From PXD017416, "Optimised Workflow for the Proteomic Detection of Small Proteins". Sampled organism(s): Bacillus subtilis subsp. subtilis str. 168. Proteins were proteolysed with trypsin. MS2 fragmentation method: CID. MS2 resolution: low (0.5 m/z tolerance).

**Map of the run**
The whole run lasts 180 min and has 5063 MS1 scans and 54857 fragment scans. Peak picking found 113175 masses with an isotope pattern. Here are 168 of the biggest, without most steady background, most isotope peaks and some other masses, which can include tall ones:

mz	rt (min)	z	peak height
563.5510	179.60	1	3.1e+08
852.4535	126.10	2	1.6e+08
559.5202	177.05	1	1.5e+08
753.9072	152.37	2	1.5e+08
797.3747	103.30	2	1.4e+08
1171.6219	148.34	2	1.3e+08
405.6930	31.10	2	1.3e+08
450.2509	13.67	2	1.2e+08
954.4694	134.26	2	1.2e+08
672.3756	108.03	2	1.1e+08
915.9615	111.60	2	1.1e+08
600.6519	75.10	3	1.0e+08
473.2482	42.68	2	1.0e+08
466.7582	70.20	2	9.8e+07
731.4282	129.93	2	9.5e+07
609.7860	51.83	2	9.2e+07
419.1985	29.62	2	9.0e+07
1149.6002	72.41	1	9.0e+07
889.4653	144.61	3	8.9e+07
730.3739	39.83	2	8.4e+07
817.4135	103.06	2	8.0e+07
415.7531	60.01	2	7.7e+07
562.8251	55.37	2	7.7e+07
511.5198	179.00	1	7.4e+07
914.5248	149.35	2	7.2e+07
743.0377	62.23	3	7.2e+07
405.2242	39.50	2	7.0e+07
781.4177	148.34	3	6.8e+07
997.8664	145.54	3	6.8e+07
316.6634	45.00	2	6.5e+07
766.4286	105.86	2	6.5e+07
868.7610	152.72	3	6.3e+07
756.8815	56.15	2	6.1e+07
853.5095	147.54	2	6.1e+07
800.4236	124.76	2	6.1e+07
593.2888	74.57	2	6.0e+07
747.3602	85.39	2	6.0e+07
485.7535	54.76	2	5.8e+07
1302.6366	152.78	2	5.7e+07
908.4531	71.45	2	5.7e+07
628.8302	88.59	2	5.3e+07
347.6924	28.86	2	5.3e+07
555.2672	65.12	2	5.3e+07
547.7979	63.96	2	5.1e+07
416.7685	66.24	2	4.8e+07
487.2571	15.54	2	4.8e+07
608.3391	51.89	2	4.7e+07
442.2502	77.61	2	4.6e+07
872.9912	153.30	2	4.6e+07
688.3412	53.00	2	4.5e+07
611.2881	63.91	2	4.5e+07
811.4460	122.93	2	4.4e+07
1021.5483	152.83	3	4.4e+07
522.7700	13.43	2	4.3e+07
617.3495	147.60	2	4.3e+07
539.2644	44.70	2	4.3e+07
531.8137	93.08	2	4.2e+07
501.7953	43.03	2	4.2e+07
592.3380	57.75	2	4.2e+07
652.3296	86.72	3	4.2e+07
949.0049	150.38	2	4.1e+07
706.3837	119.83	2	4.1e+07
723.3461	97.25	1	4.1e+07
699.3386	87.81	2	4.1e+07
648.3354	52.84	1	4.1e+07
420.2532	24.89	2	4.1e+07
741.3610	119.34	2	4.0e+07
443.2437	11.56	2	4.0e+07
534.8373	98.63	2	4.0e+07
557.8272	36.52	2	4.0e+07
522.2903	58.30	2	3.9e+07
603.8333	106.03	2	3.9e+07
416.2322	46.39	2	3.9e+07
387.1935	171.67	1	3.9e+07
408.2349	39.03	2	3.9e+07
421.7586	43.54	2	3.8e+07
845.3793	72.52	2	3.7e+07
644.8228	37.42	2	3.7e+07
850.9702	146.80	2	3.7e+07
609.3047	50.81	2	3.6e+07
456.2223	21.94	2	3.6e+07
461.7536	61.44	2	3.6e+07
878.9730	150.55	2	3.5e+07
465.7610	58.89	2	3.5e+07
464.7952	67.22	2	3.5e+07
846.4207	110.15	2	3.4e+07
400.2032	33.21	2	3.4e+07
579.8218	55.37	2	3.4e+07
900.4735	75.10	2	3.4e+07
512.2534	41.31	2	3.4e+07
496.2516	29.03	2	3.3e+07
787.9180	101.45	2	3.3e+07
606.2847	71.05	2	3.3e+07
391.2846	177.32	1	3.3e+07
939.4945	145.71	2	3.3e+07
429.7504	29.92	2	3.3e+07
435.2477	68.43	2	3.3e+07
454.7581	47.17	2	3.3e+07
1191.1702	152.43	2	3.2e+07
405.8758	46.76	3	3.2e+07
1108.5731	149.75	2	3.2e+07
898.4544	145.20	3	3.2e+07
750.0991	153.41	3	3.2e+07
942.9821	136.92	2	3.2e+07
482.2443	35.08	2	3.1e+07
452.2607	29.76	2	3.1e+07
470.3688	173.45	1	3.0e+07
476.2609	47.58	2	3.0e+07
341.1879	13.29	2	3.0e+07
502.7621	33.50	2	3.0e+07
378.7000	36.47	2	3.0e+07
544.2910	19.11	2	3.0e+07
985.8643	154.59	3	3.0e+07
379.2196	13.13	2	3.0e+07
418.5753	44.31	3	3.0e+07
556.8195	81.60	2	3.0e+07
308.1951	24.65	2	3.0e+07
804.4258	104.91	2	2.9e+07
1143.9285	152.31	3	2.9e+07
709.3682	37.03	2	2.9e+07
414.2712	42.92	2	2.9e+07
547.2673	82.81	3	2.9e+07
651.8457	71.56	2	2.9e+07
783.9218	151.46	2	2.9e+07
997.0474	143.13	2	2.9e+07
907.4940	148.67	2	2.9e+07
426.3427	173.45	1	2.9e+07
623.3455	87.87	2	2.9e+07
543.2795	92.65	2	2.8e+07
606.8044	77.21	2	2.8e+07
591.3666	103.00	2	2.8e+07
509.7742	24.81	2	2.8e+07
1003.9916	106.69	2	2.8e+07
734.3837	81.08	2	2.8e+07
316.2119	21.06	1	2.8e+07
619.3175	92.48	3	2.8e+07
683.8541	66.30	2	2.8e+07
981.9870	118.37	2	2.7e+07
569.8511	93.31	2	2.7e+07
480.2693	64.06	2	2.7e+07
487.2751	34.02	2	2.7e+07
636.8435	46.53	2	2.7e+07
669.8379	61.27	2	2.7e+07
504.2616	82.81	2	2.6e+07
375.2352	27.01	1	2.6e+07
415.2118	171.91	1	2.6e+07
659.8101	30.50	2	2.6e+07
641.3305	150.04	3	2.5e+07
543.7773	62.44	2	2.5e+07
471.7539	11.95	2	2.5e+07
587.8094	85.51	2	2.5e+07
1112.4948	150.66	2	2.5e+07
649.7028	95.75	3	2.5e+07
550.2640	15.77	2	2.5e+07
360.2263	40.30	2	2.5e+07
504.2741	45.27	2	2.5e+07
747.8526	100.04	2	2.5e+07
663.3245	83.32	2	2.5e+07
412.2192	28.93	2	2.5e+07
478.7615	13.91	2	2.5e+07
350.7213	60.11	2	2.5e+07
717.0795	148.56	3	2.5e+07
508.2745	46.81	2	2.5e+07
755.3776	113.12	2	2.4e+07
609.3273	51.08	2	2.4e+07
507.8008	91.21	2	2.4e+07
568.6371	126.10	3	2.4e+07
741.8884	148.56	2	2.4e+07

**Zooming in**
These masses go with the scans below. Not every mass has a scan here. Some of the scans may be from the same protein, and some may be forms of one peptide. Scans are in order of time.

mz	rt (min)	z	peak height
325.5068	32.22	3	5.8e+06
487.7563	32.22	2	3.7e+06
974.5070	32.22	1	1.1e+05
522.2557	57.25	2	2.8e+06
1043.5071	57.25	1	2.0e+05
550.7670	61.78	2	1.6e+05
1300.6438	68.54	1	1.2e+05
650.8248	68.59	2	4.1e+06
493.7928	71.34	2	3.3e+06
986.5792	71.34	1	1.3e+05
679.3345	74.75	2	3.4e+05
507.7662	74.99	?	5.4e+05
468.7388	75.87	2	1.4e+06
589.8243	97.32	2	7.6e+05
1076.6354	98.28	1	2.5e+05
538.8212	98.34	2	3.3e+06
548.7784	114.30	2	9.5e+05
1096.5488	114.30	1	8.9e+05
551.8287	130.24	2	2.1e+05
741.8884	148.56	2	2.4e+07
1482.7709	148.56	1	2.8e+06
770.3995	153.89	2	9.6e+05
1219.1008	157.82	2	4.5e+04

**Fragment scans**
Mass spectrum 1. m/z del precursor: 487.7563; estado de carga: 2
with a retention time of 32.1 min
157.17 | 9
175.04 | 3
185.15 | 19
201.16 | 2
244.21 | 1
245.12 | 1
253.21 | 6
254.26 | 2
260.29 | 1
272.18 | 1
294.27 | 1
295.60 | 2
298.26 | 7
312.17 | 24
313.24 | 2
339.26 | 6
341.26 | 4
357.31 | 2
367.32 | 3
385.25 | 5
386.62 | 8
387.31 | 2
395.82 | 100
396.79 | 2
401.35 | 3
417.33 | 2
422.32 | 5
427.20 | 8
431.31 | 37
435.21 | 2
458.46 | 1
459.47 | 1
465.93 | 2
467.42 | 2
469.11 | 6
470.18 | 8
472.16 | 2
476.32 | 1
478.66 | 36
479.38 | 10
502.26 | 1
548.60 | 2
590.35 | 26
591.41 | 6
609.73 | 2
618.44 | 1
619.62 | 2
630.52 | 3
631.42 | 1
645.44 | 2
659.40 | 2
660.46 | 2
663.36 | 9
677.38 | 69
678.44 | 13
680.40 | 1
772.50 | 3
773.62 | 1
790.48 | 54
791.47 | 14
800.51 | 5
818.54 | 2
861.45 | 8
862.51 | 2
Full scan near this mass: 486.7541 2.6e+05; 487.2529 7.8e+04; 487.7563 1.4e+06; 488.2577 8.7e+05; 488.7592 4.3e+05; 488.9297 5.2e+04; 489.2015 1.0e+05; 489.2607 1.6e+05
Suggested sequence: IALSYDHR (confident)
Protein: Dihydrolipoyllysine-residue succinyltransferase component of 2-oxoglutarate dehydrogenase complex (odhB, P16263)
Peak labels: 157.17 a2 or y1-H2O, 175.04 y1, 185.15 b2, 298.26 b3, 312.17 y2, 339.26 y5²⁺, 357.31 a4, 367.32 b4-H2O, 385.25 b4, 395.82 y6²⁺, 427.20 y3, 431.31 y7²⁺, 478.66 parent-H2O²⁺, 590.35 y4, 591.41 y4 iso1, 645.44 b6-H2O, 659.40 y5-H2O, 663.36 b6, 677.38 y5, 678.44 y5 iso1, 790.48 y6, 791.47 y6 iso1, 800.51 b7, 861.45 y7, 862.51 y7 iso1

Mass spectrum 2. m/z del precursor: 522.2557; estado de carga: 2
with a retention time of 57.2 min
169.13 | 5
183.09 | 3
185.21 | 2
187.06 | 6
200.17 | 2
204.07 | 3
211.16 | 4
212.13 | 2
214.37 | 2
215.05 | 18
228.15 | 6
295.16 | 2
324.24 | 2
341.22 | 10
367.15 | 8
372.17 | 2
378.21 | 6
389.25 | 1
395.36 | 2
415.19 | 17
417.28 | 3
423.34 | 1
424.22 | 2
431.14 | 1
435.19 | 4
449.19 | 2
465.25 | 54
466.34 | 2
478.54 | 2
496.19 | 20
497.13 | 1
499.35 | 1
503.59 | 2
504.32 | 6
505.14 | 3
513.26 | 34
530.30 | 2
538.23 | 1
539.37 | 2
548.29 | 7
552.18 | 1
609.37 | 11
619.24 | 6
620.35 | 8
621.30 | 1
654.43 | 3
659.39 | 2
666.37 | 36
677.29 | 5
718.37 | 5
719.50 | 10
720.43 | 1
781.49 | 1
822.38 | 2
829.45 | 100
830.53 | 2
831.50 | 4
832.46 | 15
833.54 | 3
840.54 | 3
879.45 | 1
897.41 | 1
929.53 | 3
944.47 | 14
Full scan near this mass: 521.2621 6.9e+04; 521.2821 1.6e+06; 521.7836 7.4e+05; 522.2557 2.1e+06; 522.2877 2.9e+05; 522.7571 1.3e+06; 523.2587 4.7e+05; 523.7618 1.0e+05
Suggested sequence: VDYGLEYGK (confident)
Protein: Adenine phosphoribosyltransferase (apt, O34443)
Peak labels: 204.07 y2, 215.05 b2, 367.15 y3, 378.21 b3, 415.19 y7²⁺, 417.28 b4-H2O, 435.19 b4, 496.19 y4, 497.13 y4 iso1, 513.26 parent-H2O²⁺, 548.29 b5, 609.37 y5, 666.37 y6, 677.29 b6, 829.45 y7, 830.53 y7 iso1, 840.54 b7, 944.47 y8

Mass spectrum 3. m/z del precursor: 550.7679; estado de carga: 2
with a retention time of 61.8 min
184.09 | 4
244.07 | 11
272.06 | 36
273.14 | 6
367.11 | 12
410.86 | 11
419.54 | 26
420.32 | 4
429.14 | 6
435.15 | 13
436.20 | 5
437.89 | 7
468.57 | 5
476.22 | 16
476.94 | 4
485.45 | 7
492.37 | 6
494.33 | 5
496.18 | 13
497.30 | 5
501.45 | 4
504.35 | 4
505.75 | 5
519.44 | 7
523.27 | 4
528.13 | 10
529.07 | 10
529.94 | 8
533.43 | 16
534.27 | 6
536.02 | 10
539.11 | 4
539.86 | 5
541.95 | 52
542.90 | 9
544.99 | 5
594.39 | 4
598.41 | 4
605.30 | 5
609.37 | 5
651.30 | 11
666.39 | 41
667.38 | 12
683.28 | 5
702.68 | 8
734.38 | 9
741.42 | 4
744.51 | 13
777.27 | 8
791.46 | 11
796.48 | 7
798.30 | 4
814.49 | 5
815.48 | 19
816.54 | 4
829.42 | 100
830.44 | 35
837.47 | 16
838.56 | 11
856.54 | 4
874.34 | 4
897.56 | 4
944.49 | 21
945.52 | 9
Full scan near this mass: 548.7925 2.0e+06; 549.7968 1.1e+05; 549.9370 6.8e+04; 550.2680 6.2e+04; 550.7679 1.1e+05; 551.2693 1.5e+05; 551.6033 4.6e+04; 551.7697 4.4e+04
Compared with scan 2, this peptide measures about 57.02 Da heavier. Shared peaks include that scan's y3, y4, y5, y6, y7 and y8. Moved by the same mass: that scan's b2 to 272.06, b3 to 435.15, b5 to 605.30, b6 to 734.38.
Suggested sequence: [Carbamidomethyl]-VDYGLEYGK (leaning)
Protein: Adenine phosphoribosyltransferase (apt, O34443), if the peptide is right
Peak labels: 244.07 a2, 272.06 b2, 367.11 y3, 435.15 b3, 436.20 b3 iso1, 496.18 y4, 497.30 y4 iso1, 541.95 parent-H2O²⁺, 605.30 b5, 609.37 y5, 666.39 y6, 667.38 y6 iso1, 734.38 b6, 829.42 y7, 830.44 y7 iso1, 944.49 y8, 945.52 y8 iso1

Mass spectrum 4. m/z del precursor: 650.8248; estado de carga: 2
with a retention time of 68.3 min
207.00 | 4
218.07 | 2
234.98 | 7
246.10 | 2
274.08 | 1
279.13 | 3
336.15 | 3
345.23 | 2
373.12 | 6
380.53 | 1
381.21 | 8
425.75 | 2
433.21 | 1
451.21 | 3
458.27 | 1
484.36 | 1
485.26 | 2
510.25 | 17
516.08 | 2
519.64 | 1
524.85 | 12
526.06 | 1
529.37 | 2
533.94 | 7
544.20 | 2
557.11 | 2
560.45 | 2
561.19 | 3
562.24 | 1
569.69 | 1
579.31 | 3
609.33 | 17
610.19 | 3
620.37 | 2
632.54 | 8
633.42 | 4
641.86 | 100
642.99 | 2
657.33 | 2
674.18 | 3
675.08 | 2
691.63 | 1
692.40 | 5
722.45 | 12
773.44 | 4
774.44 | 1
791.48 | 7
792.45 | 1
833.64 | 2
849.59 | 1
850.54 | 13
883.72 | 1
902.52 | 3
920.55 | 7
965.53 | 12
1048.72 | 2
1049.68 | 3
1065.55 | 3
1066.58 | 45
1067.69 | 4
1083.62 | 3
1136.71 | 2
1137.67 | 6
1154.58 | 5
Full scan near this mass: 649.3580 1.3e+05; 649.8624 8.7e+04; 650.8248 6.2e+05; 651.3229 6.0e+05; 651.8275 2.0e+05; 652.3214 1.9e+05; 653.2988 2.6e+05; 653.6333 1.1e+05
Suggested sequence: YATDQIVEYAK (confident)
Protein: Adenine phosphoribosyltransferase (apt, O34443)
Peak labels: 336.15 b3, 381.21 y3, 425.75 y7²⁺, 451.21 b4, 510.25 y4, 524.85 y9-H2O²⁺, 533.94 y9²⁺, 561.19 b5-H2O, 579.31 b5, 609.33 y5, 610.19 y5 iso1, 641.86 parent-H2O²⁺, 692.40 b6, 722.45 y6, 773.44 b7-H2O, 791.48 b7, 792.45 b7 iso1, 850.54 y7, 902.52 b8-H2O, 920.55 b8, 965.53 y8, 1065.55 b9-H2O, 1066.58 y9, 1067.69 y9 iso1, 1083.62 b9, 1154.58 b10

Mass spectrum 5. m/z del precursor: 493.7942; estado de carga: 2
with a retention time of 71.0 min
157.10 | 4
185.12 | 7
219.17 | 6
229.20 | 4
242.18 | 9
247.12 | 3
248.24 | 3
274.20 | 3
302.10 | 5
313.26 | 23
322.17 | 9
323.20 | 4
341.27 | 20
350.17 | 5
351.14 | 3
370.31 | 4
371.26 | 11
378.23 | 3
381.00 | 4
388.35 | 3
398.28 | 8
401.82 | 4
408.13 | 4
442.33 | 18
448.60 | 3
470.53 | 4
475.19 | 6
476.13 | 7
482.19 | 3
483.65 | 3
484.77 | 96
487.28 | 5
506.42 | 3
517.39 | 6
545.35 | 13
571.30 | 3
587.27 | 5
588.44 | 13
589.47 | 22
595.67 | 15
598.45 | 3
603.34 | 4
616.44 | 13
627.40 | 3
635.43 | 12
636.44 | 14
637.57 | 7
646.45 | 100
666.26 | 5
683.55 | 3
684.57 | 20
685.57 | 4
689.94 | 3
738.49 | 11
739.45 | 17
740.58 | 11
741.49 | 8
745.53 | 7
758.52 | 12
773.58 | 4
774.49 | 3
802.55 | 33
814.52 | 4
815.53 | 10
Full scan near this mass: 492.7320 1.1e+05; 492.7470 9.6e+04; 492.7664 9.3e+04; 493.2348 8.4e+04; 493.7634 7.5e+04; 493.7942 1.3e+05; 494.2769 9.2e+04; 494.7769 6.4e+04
Suggested sequence: ALGVGFAPVR (confident)
Protein: Adenine phosphoribosyltransferase (apt, O34443)
Peak labels: 185.12 b2, 242.18 b3, 274.20 y2, 313.26 a4, 341.27 b4, 370.31 a5, 371.26 y3, 398.28 b5, 401.82 y8²⁺, 442.33 y4, 484.77 parent-H2O²⁺, 517.39 a6, 545.35 b6, 588.44 a7, 589.47 y5, 598.45 b7-H2O, 616.44 b7, 646.45 y6, 745.53 y7, 802.55 y8

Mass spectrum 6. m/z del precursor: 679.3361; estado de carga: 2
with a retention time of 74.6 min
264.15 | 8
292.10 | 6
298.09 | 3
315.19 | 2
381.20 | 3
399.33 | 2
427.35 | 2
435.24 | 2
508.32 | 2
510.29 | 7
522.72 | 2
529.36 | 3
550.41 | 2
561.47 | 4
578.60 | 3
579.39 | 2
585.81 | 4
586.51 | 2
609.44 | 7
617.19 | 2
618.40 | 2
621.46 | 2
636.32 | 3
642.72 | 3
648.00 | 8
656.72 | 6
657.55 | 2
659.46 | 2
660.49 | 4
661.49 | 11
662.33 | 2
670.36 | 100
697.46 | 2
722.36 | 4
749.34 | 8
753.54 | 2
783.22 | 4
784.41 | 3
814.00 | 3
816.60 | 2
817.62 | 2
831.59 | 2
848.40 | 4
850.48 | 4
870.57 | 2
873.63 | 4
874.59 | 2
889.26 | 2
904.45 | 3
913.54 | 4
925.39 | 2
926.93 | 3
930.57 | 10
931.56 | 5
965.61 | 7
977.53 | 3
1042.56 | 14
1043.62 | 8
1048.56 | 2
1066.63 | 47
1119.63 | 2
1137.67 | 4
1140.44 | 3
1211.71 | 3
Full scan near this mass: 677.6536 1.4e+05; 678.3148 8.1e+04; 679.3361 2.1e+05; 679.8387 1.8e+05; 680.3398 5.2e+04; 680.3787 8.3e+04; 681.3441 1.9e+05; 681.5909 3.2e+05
Compared with scan 4, this peptide measures about 57.02 Da heavier. Shared peaks include that scan's y3, y4, y5, y6, y7, y8 and y9. Shifted by that mass: that scan's b5 to 636.32, b6 to 749.34, b7 to 848.40, b8 to 977.53, b9 to 1140.44.
Suggested sequence: [Carbamidomethyl]-YATDQIVEYAK (fairly confident)
Protein: Adenine phosphoribosyltransferase (apt, O34443)
Peak labels: 264.15 a2, 292.10 b2, 381.20 y3, 510.29 y4, 609.44 y5, 636.32 b5, 670.36 parent-H2O²⁺, 722.36 y6, 749.34 b6, 848.40 b7, 850.48 y7, 965.61 y8, 977.53 b8, 1066.63 y9, 1137.67 y10, 1140.44 b9, 1211.71 b10

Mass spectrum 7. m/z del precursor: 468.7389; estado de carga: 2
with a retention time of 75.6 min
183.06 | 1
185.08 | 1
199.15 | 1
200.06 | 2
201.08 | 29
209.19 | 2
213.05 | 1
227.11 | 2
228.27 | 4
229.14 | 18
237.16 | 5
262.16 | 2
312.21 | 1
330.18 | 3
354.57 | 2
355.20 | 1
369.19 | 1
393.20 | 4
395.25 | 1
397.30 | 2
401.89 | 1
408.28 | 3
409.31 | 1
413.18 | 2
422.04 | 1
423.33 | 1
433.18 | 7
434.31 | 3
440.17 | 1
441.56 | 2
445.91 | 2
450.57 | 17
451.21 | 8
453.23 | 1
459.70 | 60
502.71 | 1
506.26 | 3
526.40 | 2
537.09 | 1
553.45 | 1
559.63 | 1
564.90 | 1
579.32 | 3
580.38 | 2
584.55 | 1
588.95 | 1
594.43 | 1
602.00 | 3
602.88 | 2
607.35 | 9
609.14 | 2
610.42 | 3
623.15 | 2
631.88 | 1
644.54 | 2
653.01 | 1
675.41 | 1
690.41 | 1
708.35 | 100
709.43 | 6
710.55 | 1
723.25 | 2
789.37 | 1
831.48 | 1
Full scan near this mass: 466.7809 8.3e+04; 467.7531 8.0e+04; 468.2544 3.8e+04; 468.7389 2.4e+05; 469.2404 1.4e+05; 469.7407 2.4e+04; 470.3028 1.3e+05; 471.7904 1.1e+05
Suggested sequence: DITTLMDK (confident)
Protein: Adenine phosphoribosyltransferase (apt, O34443)
Peak labels: 201.08 a2, 229.14 b2, 262.16 y2, 330.18 b3, 393.20 y3, 413.18 b4-H2O, 459.70 parent-H2O²⁺, 506.26 y4, 607.35 y5, 708.35 y6, 709.43 y6 iso1

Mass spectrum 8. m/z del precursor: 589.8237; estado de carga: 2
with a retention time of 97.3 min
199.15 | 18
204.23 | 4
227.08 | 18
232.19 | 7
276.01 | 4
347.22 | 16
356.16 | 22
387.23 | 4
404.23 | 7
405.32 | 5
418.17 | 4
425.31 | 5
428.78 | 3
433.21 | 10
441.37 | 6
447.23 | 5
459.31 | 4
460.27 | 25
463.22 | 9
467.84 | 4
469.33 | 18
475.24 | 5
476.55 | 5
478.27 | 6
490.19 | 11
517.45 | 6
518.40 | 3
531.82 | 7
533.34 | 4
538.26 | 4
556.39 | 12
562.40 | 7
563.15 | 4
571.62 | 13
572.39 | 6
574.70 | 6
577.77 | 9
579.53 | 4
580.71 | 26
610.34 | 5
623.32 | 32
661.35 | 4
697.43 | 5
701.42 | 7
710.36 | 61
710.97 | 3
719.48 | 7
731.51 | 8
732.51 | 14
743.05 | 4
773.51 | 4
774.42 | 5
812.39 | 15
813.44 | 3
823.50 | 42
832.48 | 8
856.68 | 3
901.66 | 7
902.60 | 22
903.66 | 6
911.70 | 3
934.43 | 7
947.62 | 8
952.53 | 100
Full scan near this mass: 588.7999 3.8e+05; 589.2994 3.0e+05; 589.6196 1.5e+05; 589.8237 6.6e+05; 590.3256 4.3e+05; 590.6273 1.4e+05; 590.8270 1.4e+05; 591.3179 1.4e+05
Suggested sequence: LIELSYLDGR (confident)
Protein: Adenine phosphoribosyltransferase (apt, O34443)
Peak labels: 199.15 a2, 227.08 b2, 232.19 y2, 347.22 y3, 356.16 b3, 441.37 a4, 460.27 y4, 469.33 b4, 533.34 y9²⁺, 538.26 b5-H2O, 556.39 b5, 580.71 parent-H2O²⁺, 623.32 y5, 701.42 b6-H2O, 710.36 y6, 719.48 b6, 823.50 y7, 832.48 b7, 934.43 y8-H2O, 947.62 b8, 952.53 y8

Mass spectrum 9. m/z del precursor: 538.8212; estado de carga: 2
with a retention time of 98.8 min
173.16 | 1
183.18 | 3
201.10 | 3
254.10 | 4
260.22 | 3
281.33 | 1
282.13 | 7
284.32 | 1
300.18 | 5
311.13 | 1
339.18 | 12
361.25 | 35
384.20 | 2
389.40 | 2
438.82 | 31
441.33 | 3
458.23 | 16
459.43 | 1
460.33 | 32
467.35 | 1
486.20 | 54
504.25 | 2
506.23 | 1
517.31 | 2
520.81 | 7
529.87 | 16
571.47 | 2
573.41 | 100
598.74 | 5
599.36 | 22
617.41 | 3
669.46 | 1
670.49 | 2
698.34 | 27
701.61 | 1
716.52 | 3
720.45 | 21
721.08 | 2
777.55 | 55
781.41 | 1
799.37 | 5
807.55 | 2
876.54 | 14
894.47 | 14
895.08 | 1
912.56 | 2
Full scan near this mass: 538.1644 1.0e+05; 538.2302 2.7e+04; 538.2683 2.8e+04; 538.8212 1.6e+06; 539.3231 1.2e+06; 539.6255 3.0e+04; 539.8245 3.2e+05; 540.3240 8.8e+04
Suggested sequence: EAVGFLVTIK (confident)
Protein: Dihydrolipoyllysine-residue succinyltransferase component of 2-oxoglutarate dehydrogenase complex (odhB, P16263)
Peak labels: 183.18 b2-H2O, 201.10 b2, 260.22 y2, 282.13 b3-H2O, 300.18 b3, 339.18 b4-H2O, 361.25 y3, 438.82 y8²⁺, 460.33 y4, 486.20 b5-H2O, 504.25 b5, 529.87 parent-H2O²⁺, 573.41 y5, 599.36 b6-H2O, 617.41 b6, 698.34 b7-H2O, 716.52 b7, 720.45 y6, 777.55 y7, 799.37 b8-H2O, 876.54 y8, 912.56 b9-H2O

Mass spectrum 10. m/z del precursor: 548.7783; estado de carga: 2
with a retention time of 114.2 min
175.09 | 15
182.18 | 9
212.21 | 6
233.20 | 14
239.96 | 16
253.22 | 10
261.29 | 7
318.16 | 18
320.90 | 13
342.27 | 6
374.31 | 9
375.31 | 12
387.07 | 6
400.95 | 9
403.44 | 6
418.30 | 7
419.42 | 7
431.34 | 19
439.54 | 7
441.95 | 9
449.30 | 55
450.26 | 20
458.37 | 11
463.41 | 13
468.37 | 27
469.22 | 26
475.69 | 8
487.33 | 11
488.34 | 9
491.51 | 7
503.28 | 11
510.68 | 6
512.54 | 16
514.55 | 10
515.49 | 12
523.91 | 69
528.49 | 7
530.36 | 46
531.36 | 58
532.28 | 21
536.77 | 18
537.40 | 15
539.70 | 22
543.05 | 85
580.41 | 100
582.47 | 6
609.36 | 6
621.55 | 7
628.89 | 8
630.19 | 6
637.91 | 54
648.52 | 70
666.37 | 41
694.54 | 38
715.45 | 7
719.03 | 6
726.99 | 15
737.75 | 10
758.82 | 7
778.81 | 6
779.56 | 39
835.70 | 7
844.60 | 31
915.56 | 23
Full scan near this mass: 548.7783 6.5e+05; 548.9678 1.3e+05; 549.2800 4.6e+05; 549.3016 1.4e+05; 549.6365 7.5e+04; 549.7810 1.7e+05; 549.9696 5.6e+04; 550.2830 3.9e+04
Suggested sequence: GFIIGC[Carbamidomethyl]PVAY (confident)
Protein: Adenine phosphoribosyltransferase (apt, O34443)
Peak labels: 182.18 y1, 253.22 y2, 318.16 b3, 403.44 a4, 431.34 b4, 449.30 y4, 450.26 y4 iso1, 539.70 parent-H2O²⁺, 609.36 y5, 648.52 b6, 666.37 y6, 779.56 y7, 844.60 b8, 915.56 b9

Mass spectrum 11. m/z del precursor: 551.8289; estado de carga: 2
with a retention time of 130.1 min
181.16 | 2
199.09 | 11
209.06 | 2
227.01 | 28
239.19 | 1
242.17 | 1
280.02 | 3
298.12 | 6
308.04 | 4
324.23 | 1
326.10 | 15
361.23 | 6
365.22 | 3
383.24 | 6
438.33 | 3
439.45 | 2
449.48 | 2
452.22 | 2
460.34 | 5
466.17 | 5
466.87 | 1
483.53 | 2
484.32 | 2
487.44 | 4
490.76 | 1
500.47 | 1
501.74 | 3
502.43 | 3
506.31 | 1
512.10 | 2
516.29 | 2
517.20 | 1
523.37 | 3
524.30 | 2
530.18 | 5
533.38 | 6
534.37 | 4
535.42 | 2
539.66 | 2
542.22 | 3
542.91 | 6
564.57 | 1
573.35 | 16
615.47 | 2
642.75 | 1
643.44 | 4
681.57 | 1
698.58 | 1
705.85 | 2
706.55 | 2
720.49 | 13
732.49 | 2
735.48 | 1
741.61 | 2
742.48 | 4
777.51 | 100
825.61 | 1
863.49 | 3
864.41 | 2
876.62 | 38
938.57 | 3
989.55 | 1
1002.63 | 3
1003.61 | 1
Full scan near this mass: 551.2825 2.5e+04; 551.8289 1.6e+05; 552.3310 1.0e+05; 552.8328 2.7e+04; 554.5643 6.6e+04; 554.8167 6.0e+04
Against scan 9, the neutral mass is about 26.02 Da heavier. Recurring here: that scan's y3, y4, y5, y6, y7 and y8. Moved by the same mass: that scan's b2 to 227.01, b3 to 326.10, b5 to 530.18, b6 to 643.44, b7 to 742.48.
Suggested sequence: [Delta:H(2)C(2)]-EAVGFLVTIK (leaning)
Protein: Dihydrolipoyllysine-residue succinyltransferase component of 2-oxoglutarate dehydrogenase complex (odhB, P16263), if the peptide is right
Peak labels: 199.09 a2, 227.01 b2, 298.12 a3, 326.10 b3, 361.23 y3, 365.22 b4-H2O, 383.24 b4, 460.34 y4, 530.18 b5, 542.91 parent-H2O²⁺, 573.35 y5, 643.44 b6, 720.49 y6, 742.48 b7, 777.51 y7, 876.62 y8, 938.57 b9-H2O

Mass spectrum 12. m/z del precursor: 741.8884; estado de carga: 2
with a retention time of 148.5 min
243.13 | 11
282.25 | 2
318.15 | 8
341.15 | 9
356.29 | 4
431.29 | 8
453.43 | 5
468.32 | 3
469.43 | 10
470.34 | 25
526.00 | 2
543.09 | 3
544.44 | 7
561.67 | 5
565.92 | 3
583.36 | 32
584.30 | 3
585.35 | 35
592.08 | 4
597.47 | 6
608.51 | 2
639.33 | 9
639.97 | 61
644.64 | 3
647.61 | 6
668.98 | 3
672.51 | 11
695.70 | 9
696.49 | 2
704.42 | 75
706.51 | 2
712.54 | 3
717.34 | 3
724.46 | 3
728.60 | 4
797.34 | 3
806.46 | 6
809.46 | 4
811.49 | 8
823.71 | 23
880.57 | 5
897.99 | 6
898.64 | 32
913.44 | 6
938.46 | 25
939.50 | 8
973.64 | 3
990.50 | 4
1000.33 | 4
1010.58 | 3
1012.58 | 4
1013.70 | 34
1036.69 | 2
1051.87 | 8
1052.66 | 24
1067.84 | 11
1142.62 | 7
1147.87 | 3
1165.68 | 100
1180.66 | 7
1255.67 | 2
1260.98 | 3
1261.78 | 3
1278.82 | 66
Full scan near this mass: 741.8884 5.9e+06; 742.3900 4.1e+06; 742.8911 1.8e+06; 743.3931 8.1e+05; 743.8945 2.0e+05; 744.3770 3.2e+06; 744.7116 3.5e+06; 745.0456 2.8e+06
Suggested sequence: NLLEDPEQLLLEG (confident)
Protein: Dihydrolipoyllysine-residue succinyltransferase component of 2-oxoglutarate dehydrogenase complex (odhB, P16263)
Peak labels: 318.15 y3, 341.15 b3, 431.29 y4, 453.43 b4-NH3, 470.34 b4, 544.44 y5, 585.35 b5, 672.51 y6, 811.49 b7, 880.57 y8-H2O, 898.64 y8, 939.50 b8, 1013.70 y9, 1052.66 b9, 1142.62 y10, 1165.68 b10, 1255.67 y11, 1261.78 b11-NH3, 1278.82 b11

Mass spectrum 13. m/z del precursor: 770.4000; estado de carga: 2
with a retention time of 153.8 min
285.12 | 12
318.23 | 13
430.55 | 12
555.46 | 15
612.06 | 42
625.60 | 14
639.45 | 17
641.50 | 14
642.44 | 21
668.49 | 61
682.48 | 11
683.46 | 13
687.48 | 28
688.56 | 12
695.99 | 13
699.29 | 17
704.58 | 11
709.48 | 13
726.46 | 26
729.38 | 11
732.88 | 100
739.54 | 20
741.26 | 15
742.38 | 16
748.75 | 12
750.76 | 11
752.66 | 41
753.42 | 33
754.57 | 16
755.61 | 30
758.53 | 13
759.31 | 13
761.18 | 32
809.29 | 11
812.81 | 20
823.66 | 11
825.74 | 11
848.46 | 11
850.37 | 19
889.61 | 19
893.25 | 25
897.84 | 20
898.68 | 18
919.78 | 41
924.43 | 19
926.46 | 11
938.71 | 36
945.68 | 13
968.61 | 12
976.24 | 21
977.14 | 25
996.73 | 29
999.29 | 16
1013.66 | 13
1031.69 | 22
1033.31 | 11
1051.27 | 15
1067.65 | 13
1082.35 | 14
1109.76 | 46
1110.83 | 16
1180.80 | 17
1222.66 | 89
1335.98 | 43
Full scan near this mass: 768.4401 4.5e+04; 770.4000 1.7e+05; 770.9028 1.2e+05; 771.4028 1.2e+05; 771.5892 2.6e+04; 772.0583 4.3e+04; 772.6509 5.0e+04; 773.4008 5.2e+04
Compared with scan 12, the neutral mass is about 57.02 Da heavier. Shared peaks include scan 12's y3 and y9. Moved by the same mass: scan 12's b5 to 642.44, b8 to 996.73, b9 to 1109.76, b10 to 1222.66, b11 to 1335.98.
Suggested sequence: [Carbamidomethyl]-NLLEDPEQLLLEG (leaning)
Protein: Dihydrolipoyllysine-residue succinyltransferase component of 2-oxoglutarate dehydrogenase complex (odhB, P16263), if the peptide is right
Peak labels: 285.12 b2, 318.23 y3, 625.60 b5-NH3, 642.44 b5, 739.54 b6, 761.18 parent-H2O²⁺, 996.73 b8, 1013.66 y9, 1109.76 b9, 1110.83 b9 iso1, 1222.66 b10, 1335.98 b11

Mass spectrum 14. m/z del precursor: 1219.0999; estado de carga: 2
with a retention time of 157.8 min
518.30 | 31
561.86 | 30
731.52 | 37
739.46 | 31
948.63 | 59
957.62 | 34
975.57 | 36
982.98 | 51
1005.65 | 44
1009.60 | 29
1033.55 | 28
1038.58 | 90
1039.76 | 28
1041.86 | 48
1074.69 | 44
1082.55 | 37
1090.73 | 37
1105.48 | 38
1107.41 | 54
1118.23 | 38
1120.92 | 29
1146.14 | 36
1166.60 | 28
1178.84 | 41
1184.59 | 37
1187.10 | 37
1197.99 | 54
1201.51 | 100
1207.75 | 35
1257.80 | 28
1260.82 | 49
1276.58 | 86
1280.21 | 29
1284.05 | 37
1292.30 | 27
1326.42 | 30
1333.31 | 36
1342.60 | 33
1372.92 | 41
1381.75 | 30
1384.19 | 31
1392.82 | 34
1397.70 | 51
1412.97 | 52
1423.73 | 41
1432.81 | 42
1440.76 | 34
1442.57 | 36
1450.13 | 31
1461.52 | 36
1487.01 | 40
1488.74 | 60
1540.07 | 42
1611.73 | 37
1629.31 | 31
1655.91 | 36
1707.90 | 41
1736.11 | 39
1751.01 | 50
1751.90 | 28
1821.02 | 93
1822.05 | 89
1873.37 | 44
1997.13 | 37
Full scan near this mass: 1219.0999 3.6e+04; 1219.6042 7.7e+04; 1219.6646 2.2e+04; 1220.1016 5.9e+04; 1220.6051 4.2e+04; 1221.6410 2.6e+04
Suggested sequence: none found

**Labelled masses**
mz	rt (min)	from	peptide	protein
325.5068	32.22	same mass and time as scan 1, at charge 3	IALSYDHR	odhB
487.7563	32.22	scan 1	IALSYDHR	odhB
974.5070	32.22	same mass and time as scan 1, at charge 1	IALSYDHR	odhB
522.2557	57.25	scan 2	VDYGLEYGK	apt
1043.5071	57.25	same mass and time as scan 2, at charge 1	VDYGLEYGK	apt
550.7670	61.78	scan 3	[Carbamidomethyl]-VDYGLEYGK (uncertain)	apt, if the peptide is right
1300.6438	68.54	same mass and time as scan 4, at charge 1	YATDQIVEYAK	apt
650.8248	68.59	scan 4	YATDQIVEYAK	apt
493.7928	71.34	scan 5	ALGVGFAPVR	apt
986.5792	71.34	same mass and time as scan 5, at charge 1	ALGVGFAPVR	apt
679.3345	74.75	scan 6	[Carbamidomethyl]-YATDQIVEYAK	apt
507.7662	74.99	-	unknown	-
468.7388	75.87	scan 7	DITTLMDK	apt
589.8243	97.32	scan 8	LIELSYLDGR	apt
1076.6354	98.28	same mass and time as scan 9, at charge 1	EAVGFLVTIK	odhB
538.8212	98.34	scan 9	EAVGFLVTIK	odhB
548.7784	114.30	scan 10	GFIIGC[Carbamidomethyl]PVAY	apt
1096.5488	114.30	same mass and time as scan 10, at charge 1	GFIIGC[Carbamidomethyl]PVAY	apt
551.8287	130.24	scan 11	[Delta:H(2)C(2)]-EAVGFLVTIK (uncertain)	odhB, if the peptide is right
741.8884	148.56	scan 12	NLLEDPEQLLLEG	odhB
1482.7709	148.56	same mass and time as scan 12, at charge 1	NLLEDPEQLLLEG	odhB
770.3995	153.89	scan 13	[Carbamidomethyl]-NLLEDPEQLLLEG (uncertain)	odhB, if the peptide is right
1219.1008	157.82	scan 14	unknown	-

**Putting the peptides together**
- Scans 1, 9 and 12: 3 peptides of Dihydrolipoyllysine-residue succinyltransferase component of 2-oxoglutarate dehydrogenase complex (odhB, P16263). These scans cover residues 382-389 and 395-417 of its 417 residues. Scans 11 and 13 may belong here too.
- Scans 2, 4, 5, 6, 7, 8 and 10: 6 peptides of Adenine phosphoribosyltransferase (apt, O34443). These scans cover residues 22-29, 35-45, 59-78, 90-98 and 147-156 of its 170 residues. Scan 3 may belong here too.